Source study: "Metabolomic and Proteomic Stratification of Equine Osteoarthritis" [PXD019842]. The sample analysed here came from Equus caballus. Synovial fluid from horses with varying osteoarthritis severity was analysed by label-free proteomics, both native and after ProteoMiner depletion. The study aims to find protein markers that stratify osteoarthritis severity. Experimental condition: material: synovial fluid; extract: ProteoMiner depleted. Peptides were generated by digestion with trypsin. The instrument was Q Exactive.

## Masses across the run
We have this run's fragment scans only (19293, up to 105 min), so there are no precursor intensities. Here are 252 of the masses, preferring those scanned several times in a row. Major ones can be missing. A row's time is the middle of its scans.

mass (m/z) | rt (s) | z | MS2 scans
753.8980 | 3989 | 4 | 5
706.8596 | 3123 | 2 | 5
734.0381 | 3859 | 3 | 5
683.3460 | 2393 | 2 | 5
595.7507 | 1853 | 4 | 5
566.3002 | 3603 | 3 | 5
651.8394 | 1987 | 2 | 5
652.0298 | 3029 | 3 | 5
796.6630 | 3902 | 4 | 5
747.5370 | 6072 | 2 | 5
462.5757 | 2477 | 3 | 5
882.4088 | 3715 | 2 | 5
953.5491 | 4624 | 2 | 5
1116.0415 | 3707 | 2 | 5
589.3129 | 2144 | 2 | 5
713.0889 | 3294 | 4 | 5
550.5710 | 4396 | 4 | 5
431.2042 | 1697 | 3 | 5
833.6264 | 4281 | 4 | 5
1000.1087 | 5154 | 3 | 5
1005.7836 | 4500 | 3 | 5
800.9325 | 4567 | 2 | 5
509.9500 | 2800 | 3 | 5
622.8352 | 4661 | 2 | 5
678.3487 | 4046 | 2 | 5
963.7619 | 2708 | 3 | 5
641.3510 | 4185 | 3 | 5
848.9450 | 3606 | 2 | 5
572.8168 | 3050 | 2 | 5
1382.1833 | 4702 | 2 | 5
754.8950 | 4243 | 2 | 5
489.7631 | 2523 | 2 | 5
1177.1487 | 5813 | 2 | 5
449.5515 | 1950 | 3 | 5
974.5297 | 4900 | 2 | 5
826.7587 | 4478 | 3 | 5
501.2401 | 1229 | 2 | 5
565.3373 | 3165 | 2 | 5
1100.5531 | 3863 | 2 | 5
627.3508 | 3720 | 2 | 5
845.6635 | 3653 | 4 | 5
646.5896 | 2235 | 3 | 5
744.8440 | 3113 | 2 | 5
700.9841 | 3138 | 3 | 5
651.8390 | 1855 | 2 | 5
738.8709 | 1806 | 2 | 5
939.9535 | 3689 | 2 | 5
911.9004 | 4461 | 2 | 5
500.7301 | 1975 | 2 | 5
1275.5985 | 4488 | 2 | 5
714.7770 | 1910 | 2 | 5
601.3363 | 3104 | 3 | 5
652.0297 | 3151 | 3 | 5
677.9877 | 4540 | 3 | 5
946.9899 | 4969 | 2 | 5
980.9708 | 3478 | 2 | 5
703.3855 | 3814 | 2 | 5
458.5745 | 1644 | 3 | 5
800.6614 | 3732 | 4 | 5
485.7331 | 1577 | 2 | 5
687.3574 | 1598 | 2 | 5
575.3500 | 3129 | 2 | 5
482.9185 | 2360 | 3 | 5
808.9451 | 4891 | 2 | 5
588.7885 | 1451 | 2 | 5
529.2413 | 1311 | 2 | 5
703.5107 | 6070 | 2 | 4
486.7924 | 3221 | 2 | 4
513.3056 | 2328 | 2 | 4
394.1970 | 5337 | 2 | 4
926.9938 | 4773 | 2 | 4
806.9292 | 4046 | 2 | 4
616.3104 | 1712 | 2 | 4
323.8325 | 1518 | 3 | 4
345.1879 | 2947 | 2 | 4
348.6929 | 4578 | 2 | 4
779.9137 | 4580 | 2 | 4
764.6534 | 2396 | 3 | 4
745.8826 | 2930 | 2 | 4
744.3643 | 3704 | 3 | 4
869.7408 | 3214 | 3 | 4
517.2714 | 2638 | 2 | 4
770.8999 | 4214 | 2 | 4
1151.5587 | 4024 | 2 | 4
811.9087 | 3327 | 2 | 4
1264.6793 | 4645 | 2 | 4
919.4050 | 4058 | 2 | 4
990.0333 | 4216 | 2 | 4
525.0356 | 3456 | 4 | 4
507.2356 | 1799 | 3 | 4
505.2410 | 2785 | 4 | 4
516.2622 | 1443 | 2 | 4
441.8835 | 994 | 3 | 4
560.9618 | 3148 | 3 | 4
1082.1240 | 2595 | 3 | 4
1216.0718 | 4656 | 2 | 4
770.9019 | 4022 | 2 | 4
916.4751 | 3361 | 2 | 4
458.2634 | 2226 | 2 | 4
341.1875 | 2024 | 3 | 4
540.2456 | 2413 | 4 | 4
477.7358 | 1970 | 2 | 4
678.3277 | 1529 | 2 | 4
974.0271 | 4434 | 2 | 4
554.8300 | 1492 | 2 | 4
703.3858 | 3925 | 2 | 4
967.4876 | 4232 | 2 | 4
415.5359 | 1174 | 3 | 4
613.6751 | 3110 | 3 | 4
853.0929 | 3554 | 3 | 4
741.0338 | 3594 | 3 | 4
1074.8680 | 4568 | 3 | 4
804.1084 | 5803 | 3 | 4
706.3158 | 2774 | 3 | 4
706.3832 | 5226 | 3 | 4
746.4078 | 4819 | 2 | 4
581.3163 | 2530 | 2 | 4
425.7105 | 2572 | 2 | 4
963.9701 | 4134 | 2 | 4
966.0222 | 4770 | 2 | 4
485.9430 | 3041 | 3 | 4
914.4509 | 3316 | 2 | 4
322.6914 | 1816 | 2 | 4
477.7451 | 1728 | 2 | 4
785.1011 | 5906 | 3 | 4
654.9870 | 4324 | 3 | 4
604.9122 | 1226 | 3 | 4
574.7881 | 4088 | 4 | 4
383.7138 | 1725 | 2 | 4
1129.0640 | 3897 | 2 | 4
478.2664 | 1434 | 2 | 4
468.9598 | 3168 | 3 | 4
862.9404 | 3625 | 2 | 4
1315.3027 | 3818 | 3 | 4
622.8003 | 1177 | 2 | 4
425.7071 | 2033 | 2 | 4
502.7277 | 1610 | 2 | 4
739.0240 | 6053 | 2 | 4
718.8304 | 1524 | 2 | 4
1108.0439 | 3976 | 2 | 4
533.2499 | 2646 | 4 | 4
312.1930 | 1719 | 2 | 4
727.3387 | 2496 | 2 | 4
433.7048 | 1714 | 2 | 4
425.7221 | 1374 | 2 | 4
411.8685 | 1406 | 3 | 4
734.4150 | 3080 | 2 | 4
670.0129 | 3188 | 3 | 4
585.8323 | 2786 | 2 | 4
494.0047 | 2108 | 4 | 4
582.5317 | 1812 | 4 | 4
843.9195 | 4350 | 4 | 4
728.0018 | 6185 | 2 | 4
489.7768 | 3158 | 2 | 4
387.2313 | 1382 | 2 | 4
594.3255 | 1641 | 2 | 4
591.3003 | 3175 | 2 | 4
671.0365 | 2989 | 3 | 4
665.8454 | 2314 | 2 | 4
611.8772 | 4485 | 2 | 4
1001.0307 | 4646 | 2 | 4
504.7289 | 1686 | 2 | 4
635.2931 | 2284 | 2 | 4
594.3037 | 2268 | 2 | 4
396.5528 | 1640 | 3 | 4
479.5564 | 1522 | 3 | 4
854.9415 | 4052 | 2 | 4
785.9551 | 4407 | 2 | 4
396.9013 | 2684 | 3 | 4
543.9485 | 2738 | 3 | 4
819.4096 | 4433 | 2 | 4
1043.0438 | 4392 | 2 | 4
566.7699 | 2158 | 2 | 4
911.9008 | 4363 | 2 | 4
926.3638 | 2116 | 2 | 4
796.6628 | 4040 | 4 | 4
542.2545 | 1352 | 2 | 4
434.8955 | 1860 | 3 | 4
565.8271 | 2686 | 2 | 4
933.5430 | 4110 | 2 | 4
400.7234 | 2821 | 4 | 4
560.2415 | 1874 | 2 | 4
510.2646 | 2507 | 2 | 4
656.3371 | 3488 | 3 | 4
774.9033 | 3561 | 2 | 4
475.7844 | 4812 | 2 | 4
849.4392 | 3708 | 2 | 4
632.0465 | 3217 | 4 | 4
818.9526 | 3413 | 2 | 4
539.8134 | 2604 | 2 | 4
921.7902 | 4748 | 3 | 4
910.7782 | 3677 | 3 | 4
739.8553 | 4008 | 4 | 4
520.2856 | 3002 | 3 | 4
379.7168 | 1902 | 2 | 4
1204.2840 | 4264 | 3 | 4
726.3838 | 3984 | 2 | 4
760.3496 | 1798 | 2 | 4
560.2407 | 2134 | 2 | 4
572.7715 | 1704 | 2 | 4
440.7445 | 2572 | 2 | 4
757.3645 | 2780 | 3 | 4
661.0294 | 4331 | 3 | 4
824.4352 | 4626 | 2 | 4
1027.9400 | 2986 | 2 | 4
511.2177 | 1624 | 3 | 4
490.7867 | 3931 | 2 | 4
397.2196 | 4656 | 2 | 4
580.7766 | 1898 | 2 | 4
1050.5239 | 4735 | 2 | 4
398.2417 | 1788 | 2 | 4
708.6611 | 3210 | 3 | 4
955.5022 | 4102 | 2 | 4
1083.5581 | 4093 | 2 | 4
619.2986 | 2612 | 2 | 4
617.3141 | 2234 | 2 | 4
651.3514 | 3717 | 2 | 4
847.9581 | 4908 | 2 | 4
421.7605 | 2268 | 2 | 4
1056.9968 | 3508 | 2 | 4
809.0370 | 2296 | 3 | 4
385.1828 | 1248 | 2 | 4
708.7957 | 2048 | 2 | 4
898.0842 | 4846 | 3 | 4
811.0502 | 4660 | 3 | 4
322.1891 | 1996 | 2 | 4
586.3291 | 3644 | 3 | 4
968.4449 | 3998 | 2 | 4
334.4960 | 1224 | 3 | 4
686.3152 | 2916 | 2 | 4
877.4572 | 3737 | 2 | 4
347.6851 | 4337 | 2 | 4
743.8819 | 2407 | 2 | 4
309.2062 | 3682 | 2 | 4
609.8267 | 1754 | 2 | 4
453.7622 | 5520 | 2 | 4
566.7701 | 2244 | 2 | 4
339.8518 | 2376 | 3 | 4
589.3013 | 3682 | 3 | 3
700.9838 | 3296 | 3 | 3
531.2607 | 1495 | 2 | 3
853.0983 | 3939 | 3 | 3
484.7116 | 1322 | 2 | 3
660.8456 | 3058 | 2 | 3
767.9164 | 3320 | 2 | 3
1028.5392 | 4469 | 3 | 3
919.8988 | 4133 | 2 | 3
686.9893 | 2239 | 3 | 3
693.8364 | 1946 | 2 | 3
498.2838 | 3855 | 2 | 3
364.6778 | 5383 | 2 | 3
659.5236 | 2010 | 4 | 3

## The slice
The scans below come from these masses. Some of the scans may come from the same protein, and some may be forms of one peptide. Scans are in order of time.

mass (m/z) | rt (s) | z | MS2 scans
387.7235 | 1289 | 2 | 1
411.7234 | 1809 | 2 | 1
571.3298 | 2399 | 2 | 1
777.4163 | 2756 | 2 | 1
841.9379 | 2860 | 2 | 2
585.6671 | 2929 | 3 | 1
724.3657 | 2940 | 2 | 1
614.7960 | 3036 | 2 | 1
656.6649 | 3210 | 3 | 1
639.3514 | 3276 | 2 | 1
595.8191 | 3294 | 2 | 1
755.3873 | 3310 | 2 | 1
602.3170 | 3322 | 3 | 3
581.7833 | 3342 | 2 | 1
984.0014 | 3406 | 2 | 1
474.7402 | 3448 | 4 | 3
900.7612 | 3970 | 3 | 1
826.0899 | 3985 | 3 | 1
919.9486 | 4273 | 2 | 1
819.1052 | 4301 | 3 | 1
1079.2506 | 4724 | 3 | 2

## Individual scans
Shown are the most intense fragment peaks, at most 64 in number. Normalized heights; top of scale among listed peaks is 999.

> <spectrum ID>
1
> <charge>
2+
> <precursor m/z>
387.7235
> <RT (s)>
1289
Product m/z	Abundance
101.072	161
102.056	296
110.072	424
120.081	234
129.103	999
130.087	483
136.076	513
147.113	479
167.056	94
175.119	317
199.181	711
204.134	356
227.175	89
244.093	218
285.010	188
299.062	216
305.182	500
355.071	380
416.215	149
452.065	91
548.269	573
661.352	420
Peak assignments: y1 +K 147.11, y2 +G 204.13, y3 +T 305.18, y5 +NE 548.27, y6 +L 661.35, b2 +IL 227.18, y1-H2O 129.10, y1-NH3 130.09, y4-H2O 416.22, a2 199.18, int(NE) 244.09, Imm-E 102.06
Possible sequences: {"ILNETGK": "90%"}
From: Queuosine 5'-phosphate N-glycosylase/hydrolase (QNG1, F6QKJ2)

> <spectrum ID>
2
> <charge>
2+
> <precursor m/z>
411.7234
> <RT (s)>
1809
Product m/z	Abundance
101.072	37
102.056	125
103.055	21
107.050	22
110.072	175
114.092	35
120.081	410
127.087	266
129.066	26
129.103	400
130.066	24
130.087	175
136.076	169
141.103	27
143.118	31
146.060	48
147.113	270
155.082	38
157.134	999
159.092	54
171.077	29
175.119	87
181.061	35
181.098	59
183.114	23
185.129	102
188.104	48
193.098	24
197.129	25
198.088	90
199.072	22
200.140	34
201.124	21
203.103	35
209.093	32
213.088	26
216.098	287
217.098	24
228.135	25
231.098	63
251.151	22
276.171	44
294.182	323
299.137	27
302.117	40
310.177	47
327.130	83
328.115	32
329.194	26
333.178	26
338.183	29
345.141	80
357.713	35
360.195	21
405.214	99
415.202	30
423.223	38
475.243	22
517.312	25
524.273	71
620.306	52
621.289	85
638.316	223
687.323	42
Peak assignments: y1 +K 147.11, y2 +F 294.18, y3 +E 423.22, y4 +T 524.27, y5 +N 638.32, b2 +AI 185.13, y1-H2O 129.10, y1-NH3 130.09, y2-H2O 276.17, y3-H2O 405.21, y5-H2O 620.31, y5-NH3 621.29, a2 157.13, int(NT-CO) 188.10, int(NT-H2O) 198.09, int(IN-CO) 200.14, int(TE-CO) 203.10, int(TE-H2O) 213.09, int(NT) 216.10, int(IN) 228.14, int(TE) 231.10, int(NTE-H2O) 327.13, int(NTE) 345.14, Imm-E 102.06, Imm-F 120.08
Possible sequences: {"AINTEFK": "99%"}
From: Vimentin (VIM, F7B5C4)

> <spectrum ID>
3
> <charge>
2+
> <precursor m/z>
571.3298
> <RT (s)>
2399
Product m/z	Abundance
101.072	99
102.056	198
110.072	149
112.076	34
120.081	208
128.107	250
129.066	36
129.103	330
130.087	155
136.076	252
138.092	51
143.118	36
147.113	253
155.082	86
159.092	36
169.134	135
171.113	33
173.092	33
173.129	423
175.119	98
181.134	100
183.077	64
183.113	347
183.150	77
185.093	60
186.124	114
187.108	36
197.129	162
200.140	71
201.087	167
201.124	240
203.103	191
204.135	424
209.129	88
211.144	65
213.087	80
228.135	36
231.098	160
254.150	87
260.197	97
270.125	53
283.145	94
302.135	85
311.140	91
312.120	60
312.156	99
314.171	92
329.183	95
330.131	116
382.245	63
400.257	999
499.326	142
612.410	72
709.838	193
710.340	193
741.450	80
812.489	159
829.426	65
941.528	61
Peak assignments: y1 +K 147.11, y2 +G 204.14, y4 +PV 400.26, y5 +V 499.33, y6 +I 612.41, y7 +E 741.45, y8 +A 812.49, y9 +E 941.53, b2 +VT 201.12, y1-H2O 129.10, y1-NH3 130.09, y2-H2O 186.12, y2-NH3 187.11, y4-H2O 382.25, b2-H2O 183.11, b3-H2O 312.16, a2 173.13, int(VP-CO) 169.13, int(EA-CO) 173.09, int(EA-H2O) 183.08, int(VP) 197.13, int(EA) 201.09, int(TE-CO) 203.10, int(TE-H2O) 213.09, int(TE) 231.10, int(PVG) 254.15, int(TEA) 302.14, int(EAE-H2O) 312.12, int(AEI) 314.17, int(EAE) 330.13, Imm-E 102.06
Possible sequences: {"VTEAEIVPVGK": "99%"}
From: Filamin B (FLNB, A0A5F5PVA4)

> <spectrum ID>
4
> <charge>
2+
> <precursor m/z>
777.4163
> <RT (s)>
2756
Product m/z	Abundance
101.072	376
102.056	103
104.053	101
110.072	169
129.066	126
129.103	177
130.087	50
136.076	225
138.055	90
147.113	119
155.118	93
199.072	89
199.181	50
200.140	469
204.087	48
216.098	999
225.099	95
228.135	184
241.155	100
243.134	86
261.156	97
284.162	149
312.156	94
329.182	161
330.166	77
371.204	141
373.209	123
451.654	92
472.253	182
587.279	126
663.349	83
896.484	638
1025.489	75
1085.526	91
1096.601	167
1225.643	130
Peak assignments: y1 +K 147.11, y3 +HS 371.20, y4 +T 472.25, y5 +D 587.28, y8 +PLV 896.48, y10 +SL 1096.60, y11 +E 1225.64, b2 +TN 216.10, b3 +L 329.18, y1-H2O 129.10, y1-NH3 130.09, b2-NH3 199.07, b3-NH3 312.16, int(NL-CO) 200.14, int(HS) 225.10, int(NL) 228.14, int(LE) 243.13, int(LES) 330.17, int(PLVDTH) 663.35, Imm-E 102.06, Imm-H 110.07
Possible sequences: {"TNLESLPLVDTHSK": "99%"}
From: Vimentin (VIM, F7B5C4)

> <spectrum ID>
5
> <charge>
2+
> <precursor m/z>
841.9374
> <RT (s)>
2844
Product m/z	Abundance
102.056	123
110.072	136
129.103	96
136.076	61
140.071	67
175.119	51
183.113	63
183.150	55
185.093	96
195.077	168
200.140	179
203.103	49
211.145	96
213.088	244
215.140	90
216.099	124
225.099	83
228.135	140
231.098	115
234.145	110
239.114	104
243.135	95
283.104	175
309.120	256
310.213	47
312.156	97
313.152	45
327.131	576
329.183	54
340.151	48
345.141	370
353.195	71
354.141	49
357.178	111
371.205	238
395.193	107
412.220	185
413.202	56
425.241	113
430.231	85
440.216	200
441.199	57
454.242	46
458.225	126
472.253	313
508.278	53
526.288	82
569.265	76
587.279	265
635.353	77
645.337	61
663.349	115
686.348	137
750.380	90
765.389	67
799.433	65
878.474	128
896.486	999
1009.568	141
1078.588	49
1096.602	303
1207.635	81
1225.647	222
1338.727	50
Compared with scan 4, the neutral mass is about 129.04 Da heavier. Shared peaks include that scan's y3, y4, y5, y8 and y11. Moved by the same mass: that scan's b2 to 345.14 (b3 here), b3 to 458.23 (b4 here).
Peak assignments: y2 +SK 234.15, y3 +H 371.21, y4 +T 472.25, y5 +D 587.28, y6 +V 686.35, y7 +L 799.43, y8 +P 896.49, y9 +L 1009.57, y11 +ES 1225.65, y12 +L 1338.73, b2 +ET 231.10, b3 +N 345.14, b4 +L 458.23, y1-H2O 129.10, y3-H2O 353.20, y4-H2O 454.24, y8-H2O 878.47, y11-H2O 1207.64, b2-H2O 213.09, b3-H2O 327.13, b4-H2O 440.22, b4-NH3 441.20, b10-H2O 1078.59, a1 102.06, a2 203.10, a4 430.23, int(LP-CO) 183.15, int(NL-CO) 200.14, int(LP) 211.15, int(LE-CO) 215.14, int(TN) 216.10, int(HS) 225.10, int(NL) 228.14, int(TH) 239.11, int(LE) 243.14, int(PLV) 310.21, int(TNL) 329.18, int(DTH) 354.14, int(NLE) 357.18, int(PLVD) 425.24, int(PLVDT) 526.29, int(PLVDTH) 663.35, Imm-H 110.07
Possible sequences: {"ETNLESLPLVDTHSK": "99%"}
From: Vimentin (VIM, F7B5C4)

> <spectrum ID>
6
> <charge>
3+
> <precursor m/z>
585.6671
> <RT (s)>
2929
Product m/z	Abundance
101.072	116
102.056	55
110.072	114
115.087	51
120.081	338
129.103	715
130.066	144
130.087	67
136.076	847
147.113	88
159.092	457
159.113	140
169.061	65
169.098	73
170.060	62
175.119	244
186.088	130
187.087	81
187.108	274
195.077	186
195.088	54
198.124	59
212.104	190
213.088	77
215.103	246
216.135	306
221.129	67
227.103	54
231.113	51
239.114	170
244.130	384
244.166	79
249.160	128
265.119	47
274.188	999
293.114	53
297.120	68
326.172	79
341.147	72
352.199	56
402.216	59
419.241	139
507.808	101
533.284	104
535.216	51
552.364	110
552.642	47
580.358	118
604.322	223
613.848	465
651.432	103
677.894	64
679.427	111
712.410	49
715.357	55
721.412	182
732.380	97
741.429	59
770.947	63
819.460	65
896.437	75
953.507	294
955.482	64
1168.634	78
Peak assignments: y1 +R 175.12, y2 +V 274.19, y9^2 507.81, y11^2 +PD 613.85, y12^2 +K 677.89, y13^2 +S 721.41, y14^2 +V 770.95, y15^3 +D 552.64, b2 +VD 215.10, y6-NH3 712.41, y15-H2O^2 819.46, a2 187.11, int(TAA) 244.13, int(PDL) 326.17
Possible sequences: {"VDVSKPDLTAALRDVR": "90%"}
From: Vimentin (VIM, F7B5C4)

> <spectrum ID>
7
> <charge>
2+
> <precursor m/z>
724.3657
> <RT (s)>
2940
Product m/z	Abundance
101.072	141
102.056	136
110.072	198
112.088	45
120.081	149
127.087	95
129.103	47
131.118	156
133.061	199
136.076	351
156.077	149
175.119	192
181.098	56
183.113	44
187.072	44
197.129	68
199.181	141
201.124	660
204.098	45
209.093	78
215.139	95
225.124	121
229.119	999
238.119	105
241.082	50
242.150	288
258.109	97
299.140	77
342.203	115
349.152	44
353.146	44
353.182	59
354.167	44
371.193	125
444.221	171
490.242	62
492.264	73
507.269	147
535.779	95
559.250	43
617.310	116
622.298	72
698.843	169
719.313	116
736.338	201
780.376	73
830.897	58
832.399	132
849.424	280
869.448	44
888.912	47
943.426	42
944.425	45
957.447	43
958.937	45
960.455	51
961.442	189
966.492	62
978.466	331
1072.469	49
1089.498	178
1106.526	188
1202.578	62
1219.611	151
Peak assignments: y1 +N 133.06, y2 +A 204.10, y4 +RF 507.27, y5 +D 622.30, y6 +N 736.34, y7 +L 849.42, y8 +E 978.47, y9 +Q 1106.53, y10 +L 1219.61, b2 +VE 229.12, b3 +L 342.20, y2-NH3 187.07, y4-NH3 490.24, y6-NH3 719.31, y7-NH3 832.40, y8-H2O 960.46, y8-NH3 961.44, y9-NH3 1089.50, y10-NH3 1202.58, a2 201.12, int(LQ) 242.15, int(QE) 258.11, int(ELQ-H2O) 353.18, int(ELQ) 371.19, Imm-Q 101.07, Imm-E 102.06, Imm-R-NH3 112.09, Imm-F 120.08
Possible sequences: {"VELQELNDRFAN": "99%"}
From: Vimentin (VIM, F7B5C4)

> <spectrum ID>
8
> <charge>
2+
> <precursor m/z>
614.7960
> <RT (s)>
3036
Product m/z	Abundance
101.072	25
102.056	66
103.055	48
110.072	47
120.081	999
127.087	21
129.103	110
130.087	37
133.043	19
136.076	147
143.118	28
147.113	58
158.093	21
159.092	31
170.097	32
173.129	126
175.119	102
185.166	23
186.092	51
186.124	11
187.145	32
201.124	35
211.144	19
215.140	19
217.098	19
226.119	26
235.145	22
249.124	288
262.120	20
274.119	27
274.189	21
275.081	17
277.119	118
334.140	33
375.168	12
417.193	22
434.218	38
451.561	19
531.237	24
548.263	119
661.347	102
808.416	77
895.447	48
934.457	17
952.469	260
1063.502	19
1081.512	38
Peak assignments: y1 +R 175.12, y2 +V 274.19, y3 +C(cam) 434.22, y4 +N 548.26, y5 +L 661.35, y6 +F 808.42, y7 +S 895.45, y8 +G 952.47, y9 +E 1081.51, b2 +FE 277.12, b3 +G 334.14, y1-NH3 158.09, y3-NH3 417.19, y4-NH3 531.24, y8-H2O 934.46, y9-H2O 1063.50, a2 249.12, int(NC(cam)) 275.08, Imm-E 102.06, Imm-F 120.08, Imm-C(cam) 133.04
Possible sequences: {"FEGSFLNC(cam)VR": "99%"}
From: Queuosine 5'-phosphate N-glycosylase/hydrolase (QNG1, F6QKJ2)

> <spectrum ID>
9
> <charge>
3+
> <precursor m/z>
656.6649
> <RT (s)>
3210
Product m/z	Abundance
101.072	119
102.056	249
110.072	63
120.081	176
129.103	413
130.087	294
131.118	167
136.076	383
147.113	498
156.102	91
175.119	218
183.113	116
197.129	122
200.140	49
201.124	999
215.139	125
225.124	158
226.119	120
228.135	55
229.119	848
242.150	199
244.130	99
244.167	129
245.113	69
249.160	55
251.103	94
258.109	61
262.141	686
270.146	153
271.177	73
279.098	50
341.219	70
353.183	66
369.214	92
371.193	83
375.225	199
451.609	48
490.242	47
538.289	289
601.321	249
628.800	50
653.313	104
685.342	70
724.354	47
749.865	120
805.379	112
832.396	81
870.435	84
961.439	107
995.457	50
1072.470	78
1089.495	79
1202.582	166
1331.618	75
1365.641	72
Compared with scan 7, this peptide measures about 520.26 Da heavier. Recurring here: that scan's b2. Shifted by that mass: that scan's y1 to 653.31 (y5 here), y2 to 724.35 (y6 here).
Peak assignments: y1 +K 147.11, y2 +D 262.14, y3 +I 375.23, y4 +Y 538.29, y5 +N(deam) 653.31, y6 +A 724.35, y10^2 628.80, y11^2 +L 685.34, y12^2 +E 749.87, y14^2 +LQ 870.44, b2 +VE 229.12, y1-H2O 129.10, y1-NH3 130.09, y2-H2O 244.13, y2-NH3 245.11, y13-NH3^2 805.38, a2 201.12, int(LN-CO) 200.14, int(LN) 228.14, int(LQ) 242.15, int(N(deam)Y-CO) 251.10, int(QE) 258.11, int(N(deam)Y) 279.10, int(ELQ-H2O) 353.18, int(ELQ) 371.19, int(DRFA) 490.24, Imm-Q 101.07, Imm-E 102.06, Imm-F 120.08, Imm-Y 136.08
Possible sequences: {"VELQELNDRFAN(deam)YIDK": "98%"}
From: Vimentin (VIM, F7B5C4)

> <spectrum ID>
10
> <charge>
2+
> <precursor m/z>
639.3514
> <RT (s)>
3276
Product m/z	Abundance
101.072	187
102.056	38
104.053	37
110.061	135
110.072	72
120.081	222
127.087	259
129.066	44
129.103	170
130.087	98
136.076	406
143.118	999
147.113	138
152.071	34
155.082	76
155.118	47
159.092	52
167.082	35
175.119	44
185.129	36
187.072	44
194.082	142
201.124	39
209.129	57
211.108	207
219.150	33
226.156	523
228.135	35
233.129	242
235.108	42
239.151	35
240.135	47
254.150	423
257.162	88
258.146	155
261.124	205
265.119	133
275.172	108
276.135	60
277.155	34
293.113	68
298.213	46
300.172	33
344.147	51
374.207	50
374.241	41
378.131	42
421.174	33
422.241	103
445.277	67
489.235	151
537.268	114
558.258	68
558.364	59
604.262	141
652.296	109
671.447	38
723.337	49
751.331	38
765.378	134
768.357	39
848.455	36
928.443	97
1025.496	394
Peak assignments: y1 +K 147.11, y2 +Q 275.17, y3 +V 374.24, y4 +A 445.28, y5 +I 558.36, y6 +I 671.45, b2 +YE 293.11, b3 +Q 421.17, y1-H2O 129.10, y1-NH3 130.09, y2-H2O 257.16, y2-NH3 258.15, a2 265.12, Imm-Q 101.07, Imm-E 102.06, Imm-Y 136.08, Imm-W 159.09
Possible sequences: {"YEQWIIAVQK": "99%"}
From: Antiviral innate immune response receptor RIG-I (RIGI, A0A9L0TQS8)

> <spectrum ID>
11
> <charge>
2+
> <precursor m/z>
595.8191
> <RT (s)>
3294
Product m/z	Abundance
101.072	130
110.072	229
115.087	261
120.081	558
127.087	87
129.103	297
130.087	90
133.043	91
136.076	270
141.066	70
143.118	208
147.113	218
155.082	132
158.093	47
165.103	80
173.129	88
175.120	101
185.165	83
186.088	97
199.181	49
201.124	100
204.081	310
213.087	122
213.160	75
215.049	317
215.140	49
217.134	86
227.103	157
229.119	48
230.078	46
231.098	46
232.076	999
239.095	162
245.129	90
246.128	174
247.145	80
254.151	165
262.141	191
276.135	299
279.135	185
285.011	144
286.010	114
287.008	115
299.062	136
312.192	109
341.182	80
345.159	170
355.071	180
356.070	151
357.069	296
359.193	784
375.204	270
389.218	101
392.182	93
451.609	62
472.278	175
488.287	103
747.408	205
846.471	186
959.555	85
Peak assignments: y1 +K 147.11, y2 +D 262.14, y3 +P 359.19, y4 +L 472.28, y6 +FQ 747.41, y7 +V 846.47, y8 +I 959.56, b2 +AC(cam) 232.08, b3 +I 345.16, y1-H2O 129.10, y1-NH3 130.09, y3-H2O 341.18, a2 204.08, int(VFQ) 375.20, int(FQL) 389.22, int(IVFQ) 488.29, Imm-Q 101.07, Imm-F 120.08, Imm-C(cam) 133.04
Possible sequences: {"AC(cam)IVFQLPDK": "99%"}
From: Antiviral innate immune response receptor RIG-I (RIGI, A0A9L0TQS8)

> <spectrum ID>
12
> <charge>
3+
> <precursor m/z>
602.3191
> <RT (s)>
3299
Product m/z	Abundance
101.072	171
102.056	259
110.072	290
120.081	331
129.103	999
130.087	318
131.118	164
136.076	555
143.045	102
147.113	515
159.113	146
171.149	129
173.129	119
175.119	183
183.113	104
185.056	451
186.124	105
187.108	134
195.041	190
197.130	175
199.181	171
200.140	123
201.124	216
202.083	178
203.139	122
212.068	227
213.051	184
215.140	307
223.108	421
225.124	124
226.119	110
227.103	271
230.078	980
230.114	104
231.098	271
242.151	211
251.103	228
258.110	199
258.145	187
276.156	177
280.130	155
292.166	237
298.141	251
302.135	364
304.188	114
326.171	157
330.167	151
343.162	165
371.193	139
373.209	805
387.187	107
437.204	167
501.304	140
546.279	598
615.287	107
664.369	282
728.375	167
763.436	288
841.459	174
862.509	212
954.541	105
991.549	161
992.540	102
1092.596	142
Peak assignments: y1 +K 147.11, y2 +E 276.16, y3 +P 373.21, y3^2 187.11, y4 +K 501.30, y5 +Y 664.37, y6 +V 763.44, y7 +V 862.51, y8 +E 991.55, y9 +T 1092.60, b2 +DN 230.08, b3 +L 343.16, y1-H2O 129.10, y1-NH3 130.09, y2-H2O 258.15, y4-H2O^2 242.15, b2-H2O 212.07, b2-NH3 213.05, a2 202.08, int(TEV) 330.17, int(LQE) 371.19, Imm-Q 101.07, Imm-E 102.06, Imm-Y 136.08
Possible sequences: {"DNLQELTEVVYKPEK": "99%"}
From: Antiviral innate immune response receptor RIG-I (RIGI, A0A9L0TQS8)

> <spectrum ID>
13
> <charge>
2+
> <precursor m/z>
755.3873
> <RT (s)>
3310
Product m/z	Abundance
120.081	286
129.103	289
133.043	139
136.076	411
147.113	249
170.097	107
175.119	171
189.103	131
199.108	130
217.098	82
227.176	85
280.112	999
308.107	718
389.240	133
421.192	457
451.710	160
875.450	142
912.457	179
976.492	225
Peak assignments: y1 +K 147.11, y3 +IE 389.24, y8 875.45, y9 +T 976.49, b2 +C(cam)F 308.11, b3 +L 421.19, y1-H2O 129.10, a1 133.04, a2 280.11, int(LL) 227.18, Imm-F 120.08
Possible sequences: {"C(cam)FLLTSNADVIEK": "99%"}
From: Antiviral innate immune response receptor RIG-I (RIGI, A0A9L0TQS8)

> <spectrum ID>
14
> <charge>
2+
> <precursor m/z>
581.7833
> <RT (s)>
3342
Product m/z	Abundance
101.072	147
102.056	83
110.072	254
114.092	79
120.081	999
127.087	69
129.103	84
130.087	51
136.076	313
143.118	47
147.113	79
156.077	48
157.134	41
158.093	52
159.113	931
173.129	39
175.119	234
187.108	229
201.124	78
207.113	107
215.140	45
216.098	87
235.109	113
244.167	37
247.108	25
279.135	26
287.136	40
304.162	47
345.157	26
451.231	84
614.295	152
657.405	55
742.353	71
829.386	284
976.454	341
Peak assignments: y1 +R 175.12, y2 +E 304.16, y3 +F 451.23, y4 +Y 614.30, y5 +Q 742.35, y6 +S 829.39, y7 +F 976.45, b2 +SV 187.11, y1-NH3 158.09, y2-NH3 287.14, a2 159.11, int(FS-CO) 207.11, int(SQ) 216.10, int(FS) 235.11, Imm-Q 101.07, Imm-E 102.06, Imm-F 120.08, Imm-Y 136.08
Possible sequences: {"SVFSQYFER": "99%"}
From: Antiviral innate immune response receptor RIG-I (RIGI, A0A9L0TQS8)

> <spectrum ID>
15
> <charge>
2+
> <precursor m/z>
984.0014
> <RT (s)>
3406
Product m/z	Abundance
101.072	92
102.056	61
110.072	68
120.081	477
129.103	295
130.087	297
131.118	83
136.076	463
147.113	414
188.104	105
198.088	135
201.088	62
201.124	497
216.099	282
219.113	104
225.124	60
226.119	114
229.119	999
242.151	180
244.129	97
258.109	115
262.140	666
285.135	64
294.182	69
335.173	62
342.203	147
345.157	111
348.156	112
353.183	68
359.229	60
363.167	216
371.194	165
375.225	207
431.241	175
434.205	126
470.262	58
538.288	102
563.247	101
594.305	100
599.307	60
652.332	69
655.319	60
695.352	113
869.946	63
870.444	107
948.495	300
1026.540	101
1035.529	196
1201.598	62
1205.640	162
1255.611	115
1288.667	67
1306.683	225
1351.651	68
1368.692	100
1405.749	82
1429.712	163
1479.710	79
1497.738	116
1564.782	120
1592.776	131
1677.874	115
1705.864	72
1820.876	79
Relative to scan 9, the neutral mass is about 0.98 Da lighter. The peaks in common include scan 9's b2, y1, y2, y3 and y4. Shifted by that mass, divided by the ion's charge: that scan's y5 to 652.33, y14^2 to 869.95.
Peak assignments: y1 +K 147.11, y2 +D 262.14, y3 +I 375.23, y4 +Y 538.29, y5 +N 652.33, y7 +FA 870.44, y8 +R 1026.54, y10 +ND 1255.61, y11 +L 1368.69, y12 +E 1497.74, y14^2 +LQ 869.95, b2 +VE 229.12, b3 +L 342.20, b4 +Q 470.26, b5 +E 599.31, b12 1429.71, b13 +Y 1592.78, b14 +I 1705.86, b15 +D 1820.88, y1-H2O 129.10, y1-NH3 130.09, y2-H2O 244.13, a2 201.12, a13 1564.78, a14 1677.87, int(FA) 219.11, int(LQ) 242.15, int(QE) 258.11, int(ELQ-H2O) 353.18, int(ELQ) 371.19, Imm-Q 101.07, Imm-E 102.06, Imm-F 120.08, Imm-Y 136.08
Possible sequences: {"VELQELNDRFANYIDK": "99%"}
From: Vimentin (VIM, F7B5C4)

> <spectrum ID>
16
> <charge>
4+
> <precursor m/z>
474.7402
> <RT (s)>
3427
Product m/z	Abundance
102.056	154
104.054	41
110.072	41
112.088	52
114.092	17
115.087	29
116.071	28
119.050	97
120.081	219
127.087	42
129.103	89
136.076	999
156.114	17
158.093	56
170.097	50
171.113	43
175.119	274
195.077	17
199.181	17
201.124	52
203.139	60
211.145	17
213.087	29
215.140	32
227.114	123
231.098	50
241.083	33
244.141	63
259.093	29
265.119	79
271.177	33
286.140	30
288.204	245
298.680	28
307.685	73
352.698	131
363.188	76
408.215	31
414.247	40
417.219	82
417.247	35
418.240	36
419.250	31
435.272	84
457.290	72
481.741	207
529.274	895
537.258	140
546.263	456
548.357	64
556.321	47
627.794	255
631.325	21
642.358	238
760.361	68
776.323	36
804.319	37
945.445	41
Peak assignments: y1 +R 175.12, y2 +L 288.20, y3 +E 417.25, y5^2 +MR 352.70, y6^2 +E 417.22, y7^2 +E 481.74, y8^2 +E 546.26, y9^2 +Y 627.79, b2 +SR 244.14, b4 +LG 414.25, b5 +D 529.27, b6 +L 642.36, y1-NH3 158.09, y2-NH3 271.18, y4-NH3 556.32, y6-H2O^2 408.22, y7-NH3 945.45, y8-H2O^2 537.26, b2-NH3 227.11, int(LG) 171.11, int(EE-CO) 231.10, int(EE-H2O) 241.08, int(EE) 259.09, int(LGD) 286.14, Imm-E 102.06, Imm-M 104.05, Imm-R-NH3 112.09, Imm-Y 136.08
Possible sequences: {"SRLGDLYEEEMRELR": "99%"}
From: Vimentin (VIM, F7B5C4)

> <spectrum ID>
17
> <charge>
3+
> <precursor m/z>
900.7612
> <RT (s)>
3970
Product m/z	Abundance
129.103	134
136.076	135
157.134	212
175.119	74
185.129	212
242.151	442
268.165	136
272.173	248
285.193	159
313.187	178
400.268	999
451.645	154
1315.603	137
Peak assignments: y3 +PRK 400.27, y10 1315.60, b2 +AL 185.13, b3 +G 242.15, b4 +A 313.19, y1-H2O 129.10, a2 157.13, a4 285.19, int(PGL) 268.17
Possible sequences: {"ALGALVDSC(cam)APGLC(cam)PDWESWDPRK": "60%"}
From: Filamin B (FLNB, A0A5F5PVA4), if the peptide is right

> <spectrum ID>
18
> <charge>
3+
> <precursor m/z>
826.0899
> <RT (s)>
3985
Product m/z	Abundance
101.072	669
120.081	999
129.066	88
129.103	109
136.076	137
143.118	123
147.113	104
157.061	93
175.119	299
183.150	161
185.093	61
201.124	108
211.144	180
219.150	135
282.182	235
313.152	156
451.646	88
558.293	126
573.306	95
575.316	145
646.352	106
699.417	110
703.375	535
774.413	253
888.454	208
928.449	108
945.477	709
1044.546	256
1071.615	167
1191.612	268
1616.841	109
Peak assignments: y1 +R 175.12, y5 575.32, y6 +A 646.35, y7 +G 703.38, y8 +A 774.41, y9 +N 888.45, y10 +G 945.48, y11 +V 1044.55, y12 +F 1191.61, y17 1616.84, y5-NH3 558.29, y10-NH3 928.45, b2-H2O 157.06, int(AG) 129.07, int(PL-CO) 183.15, int(PS) 185.09, int(PL) 211.14, int(PLA) 282.18, int(SQP) 313.15, int(PSAGIF) 573.31, Imm-Q 101.07, Imm-F 120.08
Possible sequences: {"SSQPLAFEPSAGIFVGNAGATGLER": "90%"}
From: Collagen alpha-1(XV) chain (COL15A1, F6Q947)

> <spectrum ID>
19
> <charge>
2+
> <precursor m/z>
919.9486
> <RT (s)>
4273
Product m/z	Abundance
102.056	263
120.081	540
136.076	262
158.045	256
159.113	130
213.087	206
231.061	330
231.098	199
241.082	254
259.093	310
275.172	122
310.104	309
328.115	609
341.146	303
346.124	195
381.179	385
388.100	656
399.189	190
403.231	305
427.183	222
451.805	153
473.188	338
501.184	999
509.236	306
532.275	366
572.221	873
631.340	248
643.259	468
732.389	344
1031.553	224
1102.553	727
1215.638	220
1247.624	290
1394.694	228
Peak assignments: y3 +GAK 275.17, y4 +Q 403.23, y5 +E 532.28, y6 +V 631.34, y7 +T 732.39, y9 +LW 1031.55, y11 +SE 1247.62, y12 +F 1394.69, b2 +EE 259.09, b3 +S 346.12, b2-H2O 241.08, b3-H2O 328.12, b4-H2O 427.18, a1 102.06, a2 231.10, Imm-F 120.08
Possible sequences: {"EESVFSELWTVEQGAK": "99%"}
From: Antiviral innate immune response receptor RIG-I (RIGI, A0A9L0TQS8)

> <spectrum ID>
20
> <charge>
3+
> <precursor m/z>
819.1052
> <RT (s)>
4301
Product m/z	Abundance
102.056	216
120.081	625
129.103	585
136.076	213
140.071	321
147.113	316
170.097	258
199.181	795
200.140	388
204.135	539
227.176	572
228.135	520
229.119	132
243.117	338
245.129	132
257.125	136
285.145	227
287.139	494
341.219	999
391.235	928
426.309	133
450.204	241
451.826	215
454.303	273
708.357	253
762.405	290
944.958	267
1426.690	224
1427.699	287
Peak assignments: y1 +K 147.11, y2 +G 204.14, y12 1426.69, y16^2 944.96, b2 +LL 227.18, b3 +N 341.22, b4 +L 454.30, y1-H2O 129.10, a2 199.18, a4 426.31, int(LN-CO) 200.14, int(LN) 228.14, int(VE) 229.12, int(FP) 245.13, Imm-E 102.06, Imm-F 120.08, Imm-Y 136.08, y12 isotope 1427.70
Possible sequences: {"LLNLIVESFPSYRDVTQFEGK": "90%"}
From: Queuosine 5'-phosphate N-glycosylase/hydrolase (QNG1, F6QKJ2)

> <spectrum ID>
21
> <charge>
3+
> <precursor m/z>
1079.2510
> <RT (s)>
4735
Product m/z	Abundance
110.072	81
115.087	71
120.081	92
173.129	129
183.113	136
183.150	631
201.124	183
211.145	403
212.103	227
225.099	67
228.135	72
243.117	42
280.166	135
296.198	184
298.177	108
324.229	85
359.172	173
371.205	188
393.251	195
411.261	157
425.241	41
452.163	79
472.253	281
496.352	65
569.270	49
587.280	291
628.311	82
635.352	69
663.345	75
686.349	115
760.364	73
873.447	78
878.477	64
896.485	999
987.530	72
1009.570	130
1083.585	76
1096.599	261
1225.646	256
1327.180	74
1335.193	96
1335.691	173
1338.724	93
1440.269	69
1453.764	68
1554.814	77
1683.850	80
Against scan 5, this peptide measures about 1552.87 Da heavier. Recurring here: that scan's y3, y4, y5, y6, y8, y9, y11 and y12.
Peak assignments: y3 +HSK 371.21, y4 +T 472.25, y5 +D 587.28, y6 +V 686.35, y8 +PL 896.49, y9 +L 1009.57, y10 +S 1096.60, y11 +E 1225.65, y12 +L 1338.72, y13 +N(deam) 1453.76, y14 +T 1554.81, y15 +E 1683.85, b2 +IS 201.12, b4 +LP 411.26, y5-H2O 569.27, y8-H2O 878.48, b2-H2O 183.11, b3-H2O 296.20, b4-H2O 393.25, a2 173.13, int(LP-CO) 183.15, int(LP) 211.15, int(PN) 212.10, int(HS) 225.10, int(LN) 228.14, int(SLP-H2O) 280.17, int(SLP) 298.18, int(LPL) 324.23, int(PNF) 359.17, int(PLVD) 425.24, int(PLVDTH) 663.35, Imm-H 110.07, Imm-F 120.08
Possible sequences: {"ISLPLPNFSSLNLRETN(deam)LESLPLVDTHSK": "90%"}
From: Vimentin (VIM, F7B5C4)

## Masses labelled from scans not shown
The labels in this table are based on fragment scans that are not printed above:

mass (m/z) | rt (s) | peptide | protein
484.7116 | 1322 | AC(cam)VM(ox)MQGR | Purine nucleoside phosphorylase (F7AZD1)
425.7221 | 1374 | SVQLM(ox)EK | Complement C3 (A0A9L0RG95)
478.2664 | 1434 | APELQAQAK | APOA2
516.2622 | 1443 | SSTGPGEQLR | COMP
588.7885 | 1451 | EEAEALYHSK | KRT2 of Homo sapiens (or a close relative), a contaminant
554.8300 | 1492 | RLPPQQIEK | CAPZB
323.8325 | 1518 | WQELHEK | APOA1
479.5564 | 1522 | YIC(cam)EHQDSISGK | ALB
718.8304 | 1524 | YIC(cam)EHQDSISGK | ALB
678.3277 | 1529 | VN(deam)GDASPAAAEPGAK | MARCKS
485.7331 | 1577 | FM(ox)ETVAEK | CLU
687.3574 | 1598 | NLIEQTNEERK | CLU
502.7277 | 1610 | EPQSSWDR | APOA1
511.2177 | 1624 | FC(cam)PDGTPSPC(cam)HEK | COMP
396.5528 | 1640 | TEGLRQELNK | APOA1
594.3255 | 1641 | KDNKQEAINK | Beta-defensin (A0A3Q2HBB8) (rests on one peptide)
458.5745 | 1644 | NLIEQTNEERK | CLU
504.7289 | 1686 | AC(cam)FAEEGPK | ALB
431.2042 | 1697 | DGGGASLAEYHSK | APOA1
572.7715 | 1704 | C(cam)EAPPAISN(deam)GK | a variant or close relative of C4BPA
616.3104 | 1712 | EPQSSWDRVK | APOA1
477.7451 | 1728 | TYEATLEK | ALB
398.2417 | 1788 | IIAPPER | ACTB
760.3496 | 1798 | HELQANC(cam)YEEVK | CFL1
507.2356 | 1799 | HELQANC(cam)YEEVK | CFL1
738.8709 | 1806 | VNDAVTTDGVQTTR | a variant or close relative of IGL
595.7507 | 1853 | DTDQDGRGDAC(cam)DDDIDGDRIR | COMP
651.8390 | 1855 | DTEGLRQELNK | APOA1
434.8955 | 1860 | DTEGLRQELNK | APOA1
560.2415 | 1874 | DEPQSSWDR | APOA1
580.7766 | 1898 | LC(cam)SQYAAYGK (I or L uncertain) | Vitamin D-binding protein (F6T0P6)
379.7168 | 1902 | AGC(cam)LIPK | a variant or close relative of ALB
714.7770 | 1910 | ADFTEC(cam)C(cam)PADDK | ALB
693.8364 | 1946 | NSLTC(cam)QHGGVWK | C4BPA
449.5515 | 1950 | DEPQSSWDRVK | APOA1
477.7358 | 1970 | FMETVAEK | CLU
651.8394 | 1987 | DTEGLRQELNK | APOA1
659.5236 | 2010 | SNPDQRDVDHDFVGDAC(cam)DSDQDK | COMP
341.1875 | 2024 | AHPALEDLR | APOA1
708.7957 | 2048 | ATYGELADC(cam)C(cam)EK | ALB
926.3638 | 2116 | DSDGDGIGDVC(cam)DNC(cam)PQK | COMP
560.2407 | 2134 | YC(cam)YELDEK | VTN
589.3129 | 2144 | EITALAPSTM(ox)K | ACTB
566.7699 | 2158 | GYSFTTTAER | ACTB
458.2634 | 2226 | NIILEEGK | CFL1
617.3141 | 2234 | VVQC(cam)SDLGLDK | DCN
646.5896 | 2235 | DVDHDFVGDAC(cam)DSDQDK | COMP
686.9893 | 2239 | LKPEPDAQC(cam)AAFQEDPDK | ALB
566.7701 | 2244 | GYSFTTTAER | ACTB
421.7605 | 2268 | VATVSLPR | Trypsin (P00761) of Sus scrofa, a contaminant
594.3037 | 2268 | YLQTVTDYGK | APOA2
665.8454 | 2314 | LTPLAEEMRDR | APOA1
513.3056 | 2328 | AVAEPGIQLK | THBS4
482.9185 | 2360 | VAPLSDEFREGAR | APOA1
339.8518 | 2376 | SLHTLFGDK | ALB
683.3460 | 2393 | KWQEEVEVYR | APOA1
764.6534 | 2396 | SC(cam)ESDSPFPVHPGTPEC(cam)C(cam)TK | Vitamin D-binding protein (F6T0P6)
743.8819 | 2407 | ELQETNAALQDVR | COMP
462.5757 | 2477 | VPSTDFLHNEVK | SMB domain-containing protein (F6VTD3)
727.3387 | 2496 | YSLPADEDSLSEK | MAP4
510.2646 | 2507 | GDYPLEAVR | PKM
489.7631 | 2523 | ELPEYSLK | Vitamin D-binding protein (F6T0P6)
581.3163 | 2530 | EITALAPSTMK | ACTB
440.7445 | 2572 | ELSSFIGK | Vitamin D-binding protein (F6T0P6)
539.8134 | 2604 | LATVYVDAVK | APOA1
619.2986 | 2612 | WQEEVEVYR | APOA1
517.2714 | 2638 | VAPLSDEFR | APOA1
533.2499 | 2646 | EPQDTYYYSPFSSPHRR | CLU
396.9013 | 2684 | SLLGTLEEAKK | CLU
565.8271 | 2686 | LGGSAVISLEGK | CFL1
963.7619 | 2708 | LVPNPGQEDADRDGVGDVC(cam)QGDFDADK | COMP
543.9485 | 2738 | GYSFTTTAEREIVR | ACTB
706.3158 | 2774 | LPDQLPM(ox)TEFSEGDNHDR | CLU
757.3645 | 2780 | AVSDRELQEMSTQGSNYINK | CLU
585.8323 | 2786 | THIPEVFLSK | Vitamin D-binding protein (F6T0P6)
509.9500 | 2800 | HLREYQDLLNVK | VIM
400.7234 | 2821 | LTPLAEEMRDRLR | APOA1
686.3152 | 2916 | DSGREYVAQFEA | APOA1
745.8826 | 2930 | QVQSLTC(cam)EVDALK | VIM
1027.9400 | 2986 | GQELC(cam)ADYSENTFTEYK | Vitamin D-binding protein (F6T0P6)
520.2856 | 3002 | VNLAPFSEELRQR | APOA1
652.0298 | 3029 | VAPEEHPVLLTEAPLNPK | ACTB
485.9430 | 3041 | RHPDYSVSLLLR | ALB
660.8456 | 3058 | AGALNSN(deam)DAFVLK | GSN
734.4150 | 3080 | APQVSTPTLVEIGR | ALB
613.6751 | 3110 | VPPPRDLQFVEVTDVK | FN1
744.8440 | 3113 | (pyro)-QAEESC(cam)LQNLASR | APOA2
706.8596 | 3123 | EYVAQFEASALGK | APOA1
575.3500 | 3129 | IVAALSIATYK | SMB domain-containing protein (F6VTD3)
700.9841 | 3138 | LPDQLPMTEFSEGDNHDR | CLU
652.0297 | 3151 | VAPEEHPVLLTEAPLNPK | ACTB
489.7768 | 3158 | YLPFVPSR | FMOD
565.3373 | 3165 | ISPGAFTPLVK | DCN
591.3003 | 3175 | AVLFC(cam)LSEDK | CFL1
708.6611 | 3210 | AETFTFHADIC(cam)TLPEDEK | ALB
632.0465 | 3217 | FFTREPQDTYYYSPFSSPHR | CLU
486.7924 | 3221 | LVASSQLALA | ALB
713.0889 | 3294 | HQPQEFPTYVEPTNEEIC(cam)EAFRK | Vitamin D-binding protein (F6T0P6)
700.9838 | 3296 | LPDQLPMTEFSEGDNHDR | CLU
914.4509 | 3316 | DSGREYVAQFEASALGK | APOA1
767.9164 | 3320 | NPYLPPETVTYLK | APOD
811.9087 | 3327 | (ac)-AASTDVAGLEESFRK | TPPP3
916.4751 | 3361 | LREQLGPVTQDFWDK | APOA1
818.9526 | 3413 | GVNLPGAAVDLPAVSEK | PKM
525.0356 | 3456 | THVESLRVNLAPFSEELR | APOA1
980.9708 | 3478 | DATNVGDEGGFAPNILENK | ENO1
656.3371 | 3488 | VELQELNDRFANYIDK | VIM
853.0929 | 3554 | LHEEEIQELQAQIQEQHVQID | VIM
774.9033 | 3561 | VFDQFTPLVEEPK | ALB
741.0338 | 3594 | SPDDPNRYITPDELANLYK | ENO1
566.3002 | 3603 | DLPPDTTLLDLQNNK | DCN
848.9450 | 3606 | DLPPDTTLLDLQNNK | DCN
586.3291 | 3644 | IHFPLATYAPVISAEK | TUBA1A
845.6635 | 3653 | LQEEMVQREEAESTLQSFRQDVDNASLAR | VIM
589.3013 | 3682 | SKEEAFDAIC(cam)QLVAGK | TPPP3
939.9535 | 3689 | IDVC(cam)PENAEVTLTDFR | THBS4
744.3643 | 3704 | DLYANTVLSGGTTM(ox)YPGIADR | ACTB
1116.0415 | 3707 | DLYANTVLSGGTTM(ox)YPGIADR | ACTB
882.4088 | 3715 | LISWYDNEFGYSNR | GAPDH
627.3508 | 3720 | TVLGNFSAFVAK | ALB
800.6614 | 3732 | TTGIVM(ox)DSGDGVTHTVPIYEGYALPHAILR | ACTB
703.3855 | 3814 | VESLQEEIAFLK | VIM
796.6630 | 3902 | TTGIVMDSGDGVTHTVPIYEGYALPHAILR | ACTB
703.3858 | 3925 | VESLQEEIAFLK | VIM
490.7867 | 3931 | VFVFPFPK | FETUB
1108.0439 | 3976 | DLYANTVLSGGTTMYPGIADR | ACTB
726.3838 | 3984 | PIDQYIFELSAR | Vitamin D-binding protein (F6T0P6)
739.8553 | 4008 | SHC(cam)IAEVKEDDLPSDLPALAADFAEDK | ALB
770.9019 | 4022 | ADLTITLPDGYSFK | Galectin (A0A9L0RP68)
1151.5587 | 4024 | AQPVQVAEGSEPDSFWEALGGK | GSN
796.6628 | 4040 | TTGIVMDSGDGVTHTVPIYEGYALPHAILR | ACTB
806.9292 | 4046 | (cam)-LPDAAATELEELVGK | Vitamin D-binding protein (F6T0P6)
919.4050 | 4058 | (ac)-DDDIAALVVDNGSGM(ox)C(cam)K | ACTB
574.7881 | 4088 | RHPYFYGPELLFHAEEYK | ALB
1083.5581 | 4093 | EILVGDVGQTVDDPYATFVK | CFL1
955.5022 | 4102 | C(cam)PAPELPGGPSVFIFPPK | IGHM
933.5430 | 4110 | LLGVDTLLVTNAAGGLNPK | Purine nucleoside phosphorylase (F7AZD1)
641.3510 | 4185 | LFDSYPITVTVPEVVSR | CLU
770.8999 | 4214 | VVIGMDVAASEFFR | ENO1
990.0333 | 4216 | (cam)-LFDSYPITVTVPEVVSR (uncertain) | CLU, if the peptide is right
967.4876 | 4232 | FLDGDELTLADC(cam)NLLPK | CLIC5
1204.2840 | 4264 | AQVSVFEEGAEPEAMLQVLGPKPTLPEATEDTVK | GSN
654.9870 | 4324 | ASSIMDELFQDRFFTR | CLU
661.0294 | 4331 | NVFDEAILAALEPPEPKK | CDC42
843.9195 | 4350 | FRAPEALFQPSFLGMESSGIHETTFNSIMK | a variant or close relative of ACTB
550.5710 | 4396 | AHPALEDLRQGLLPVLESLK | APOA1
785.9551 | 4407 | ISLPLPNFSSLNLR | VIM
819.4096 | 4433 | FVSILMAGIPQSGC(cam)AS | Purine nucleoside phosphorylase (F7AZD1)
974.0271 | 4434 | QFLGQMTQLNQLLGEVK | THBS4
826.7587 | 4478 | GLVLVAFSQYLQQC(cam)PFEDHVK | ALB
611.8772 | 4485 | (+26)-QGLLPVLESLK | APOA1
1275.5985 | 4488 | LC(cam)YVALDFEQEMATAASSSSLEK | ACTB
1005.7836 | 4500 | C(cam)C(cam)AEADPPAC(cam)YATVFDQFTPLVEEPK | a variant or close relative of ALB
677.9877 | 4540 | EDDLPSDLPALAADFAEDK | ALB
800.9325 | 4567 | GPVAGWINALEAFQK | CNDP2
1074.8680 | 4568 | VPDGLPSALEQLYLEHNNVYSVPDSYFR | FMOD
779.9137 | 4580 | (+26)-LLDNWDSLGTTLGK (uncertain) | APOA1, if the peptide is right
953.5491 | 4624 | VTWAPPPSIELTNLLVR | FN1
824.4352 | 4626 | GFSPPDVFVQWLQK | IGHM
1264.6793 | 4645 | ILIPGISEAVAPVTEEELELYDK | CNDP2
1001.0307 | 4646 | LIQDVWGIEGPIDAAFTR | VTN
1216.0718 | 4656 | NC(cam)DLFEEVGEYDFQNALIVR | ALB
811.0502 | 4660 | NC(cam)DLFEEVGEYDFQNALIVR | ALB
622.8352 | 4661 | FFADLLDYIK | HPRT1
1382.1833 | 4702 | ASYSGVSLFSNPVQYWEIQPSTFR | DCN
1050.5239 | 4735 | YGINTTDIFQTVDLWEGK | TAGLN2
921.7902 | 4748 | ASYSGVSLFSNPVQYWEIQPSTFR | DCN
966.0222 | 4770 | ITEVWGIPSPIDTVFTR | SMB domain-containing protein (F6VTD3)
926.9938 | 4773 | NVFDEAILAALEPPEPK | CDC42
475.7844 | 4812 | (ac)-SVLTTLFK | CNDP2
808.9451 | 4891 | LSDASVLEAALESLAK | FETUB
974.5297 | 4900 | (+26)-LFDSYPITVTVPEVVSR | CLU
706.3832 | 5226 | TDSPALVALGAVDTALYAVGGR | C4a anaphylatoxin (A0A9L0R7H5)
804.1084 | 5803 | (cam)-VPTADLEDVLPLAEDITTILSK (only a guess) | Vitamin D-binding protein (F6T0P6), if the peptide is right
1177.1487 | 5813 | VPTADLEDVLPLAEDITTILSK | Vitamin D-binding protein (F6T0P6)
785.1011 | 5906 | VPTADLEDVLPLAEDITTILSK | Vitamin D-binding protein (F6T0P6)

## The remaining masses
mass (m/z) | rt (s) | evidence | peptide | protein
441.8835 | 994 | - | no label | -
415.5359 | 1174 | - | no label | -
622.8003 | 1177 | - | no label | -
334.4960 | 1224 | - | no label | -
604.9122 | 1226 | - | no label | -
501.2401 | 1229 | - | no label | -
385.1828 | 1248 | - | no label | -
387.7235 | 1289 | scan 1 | ILNETGK | QNG1
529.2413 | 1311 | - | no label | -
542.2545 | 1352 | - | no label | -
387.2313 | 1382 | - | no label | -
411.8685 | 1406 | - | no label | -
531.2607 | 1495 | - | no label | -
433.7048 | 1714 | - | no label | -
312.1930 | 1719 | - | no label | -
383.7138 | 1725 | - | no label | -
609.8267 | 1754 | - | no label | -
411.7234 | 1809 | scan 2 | AINTEFK | VIM
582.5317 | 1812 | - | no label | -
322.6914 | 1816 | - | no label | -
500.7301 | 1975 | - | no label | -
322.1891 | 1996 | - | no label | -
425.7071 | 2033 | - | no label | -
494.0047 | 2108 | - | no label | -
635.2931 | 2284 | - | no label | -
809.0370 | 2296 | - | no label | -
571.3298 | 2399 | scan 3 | VTEAEIVPVGK | FLNB
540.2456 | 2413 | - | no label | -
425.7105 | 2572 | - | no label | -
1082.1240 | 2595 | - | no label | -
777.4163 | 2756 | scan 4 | TNLESLPLVDTHSK | VIM
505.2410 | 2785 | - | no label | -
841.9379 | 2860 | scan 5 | ETNLESLPLVDTHSK | VIM
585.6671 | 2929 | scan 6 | VDVSKPDLTAALRDVR | VIM
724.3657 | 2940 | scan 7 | VELQELNDRFAN | VIM
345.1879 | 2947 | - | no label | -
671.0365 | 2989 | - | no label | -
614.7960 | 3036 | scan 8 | FEGSFLNC(cam)VR | QNG1
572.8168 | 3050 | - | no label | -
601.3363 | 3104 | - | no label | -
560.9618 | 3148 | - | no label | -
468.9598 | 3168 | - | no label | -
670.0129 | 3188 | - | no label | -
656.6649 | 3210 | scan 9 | VELQELNDRFAN(deam)YIDK | VIM
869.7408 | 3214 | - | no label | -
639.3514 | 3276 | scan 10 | YEQWIIAVQK | RIGI
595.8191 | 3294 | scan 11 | AC(cam)IVFQLPDK | RIGI
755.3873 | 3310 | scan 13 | C(cam)FLLTSNADVIEK | RIGI
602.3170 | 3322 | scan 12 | DNLQELTEVVYKPEK | RIGI
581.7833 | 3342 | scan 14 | SVFSQYFER | RIGI
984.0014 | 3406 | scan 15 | VELQELNDRFANYIDK | VIM
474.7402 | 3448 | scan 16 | SRLGDLYEEEMRELR | VIM
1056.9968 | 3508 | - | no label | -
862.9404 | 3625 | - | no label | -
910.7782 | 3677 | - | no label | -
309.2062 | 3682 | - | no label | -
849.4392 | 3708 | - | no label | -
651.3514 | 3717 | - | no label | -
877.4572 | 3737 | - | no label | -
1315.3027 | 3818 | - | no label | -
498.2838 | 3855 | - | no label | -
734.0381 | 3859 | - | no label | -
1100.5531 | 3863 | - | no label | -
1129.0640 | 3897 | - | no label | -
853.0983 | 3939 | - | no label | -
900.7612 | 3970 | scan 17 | ALGALVDSC(cam)APGLC(cam)PDWESWDPRK (uncertain) | FLNB, if the peptide is right
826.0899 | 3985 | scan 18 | SSQPLAFEPSAGIFVGNAGATGLER | COL15A1
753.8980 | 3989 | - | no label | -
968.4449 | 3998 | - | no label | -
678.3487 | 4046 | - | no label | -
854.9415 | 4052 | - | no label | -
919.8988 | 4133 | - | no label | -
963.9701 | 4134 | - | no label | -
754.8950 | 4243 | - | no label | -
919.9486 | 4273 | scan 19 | EESVFSELWTVEQGAK | RIGI
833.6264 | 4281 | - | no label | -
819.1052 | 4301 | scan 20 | LLNLIVESFPSYRDVTQFEGK | QNG1
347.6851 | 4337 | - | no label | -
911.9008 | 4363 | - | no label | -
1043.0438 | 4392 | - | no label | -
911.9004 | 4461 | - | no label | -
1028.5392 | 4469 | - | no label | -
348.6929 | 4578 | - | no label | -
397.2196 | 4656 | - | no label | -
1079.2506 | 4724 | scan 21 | ISLPLPNFSSLNLRETN(deam)LESLPLVDTHSK | VIM
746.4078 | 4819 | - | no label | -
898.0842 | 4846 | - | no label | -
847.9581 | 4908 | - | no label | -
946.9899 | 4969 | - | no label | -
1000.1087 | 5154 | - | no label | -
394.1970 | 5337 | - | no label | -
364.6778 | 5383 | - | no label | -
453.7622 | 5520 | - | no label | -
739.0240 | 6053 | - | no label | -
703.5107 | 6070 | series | likely an ethoxylated polymer, one of a series with steps of C2H4O | -
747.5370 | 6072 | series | likely an ethoxylated polymer, one of a series with steps of C2H4O | -
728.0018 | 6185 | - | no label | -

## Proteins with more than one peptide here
- Scans 1, 8 and 20: 3 peptides of Queuosine 5'-phosphate N-glycosylase/hydrolase (QNG1, F6QKJ2). These scans cover residues 151-157, 163-172 and 181-201 of its 341 residues.
- Scans 2, 4, 5, 6, 7, 9, 15, 16 and 21: 8 peptides of Vimentin (VIM, F7B5C4). These scans cover residues 91-97, 105-120, 144-158, 258-273 and 411-439 of its 471 residues.
- Scans 10, 11, 12, 13, 14 and 19: 6 peptides of Antiviral innate immune response receptor RIG-I (RIGI, A0A9L0TQS8). These scans cover residues 274-289, 399-407, 535-549, 605-624 and 834-846 of its 1021 residues.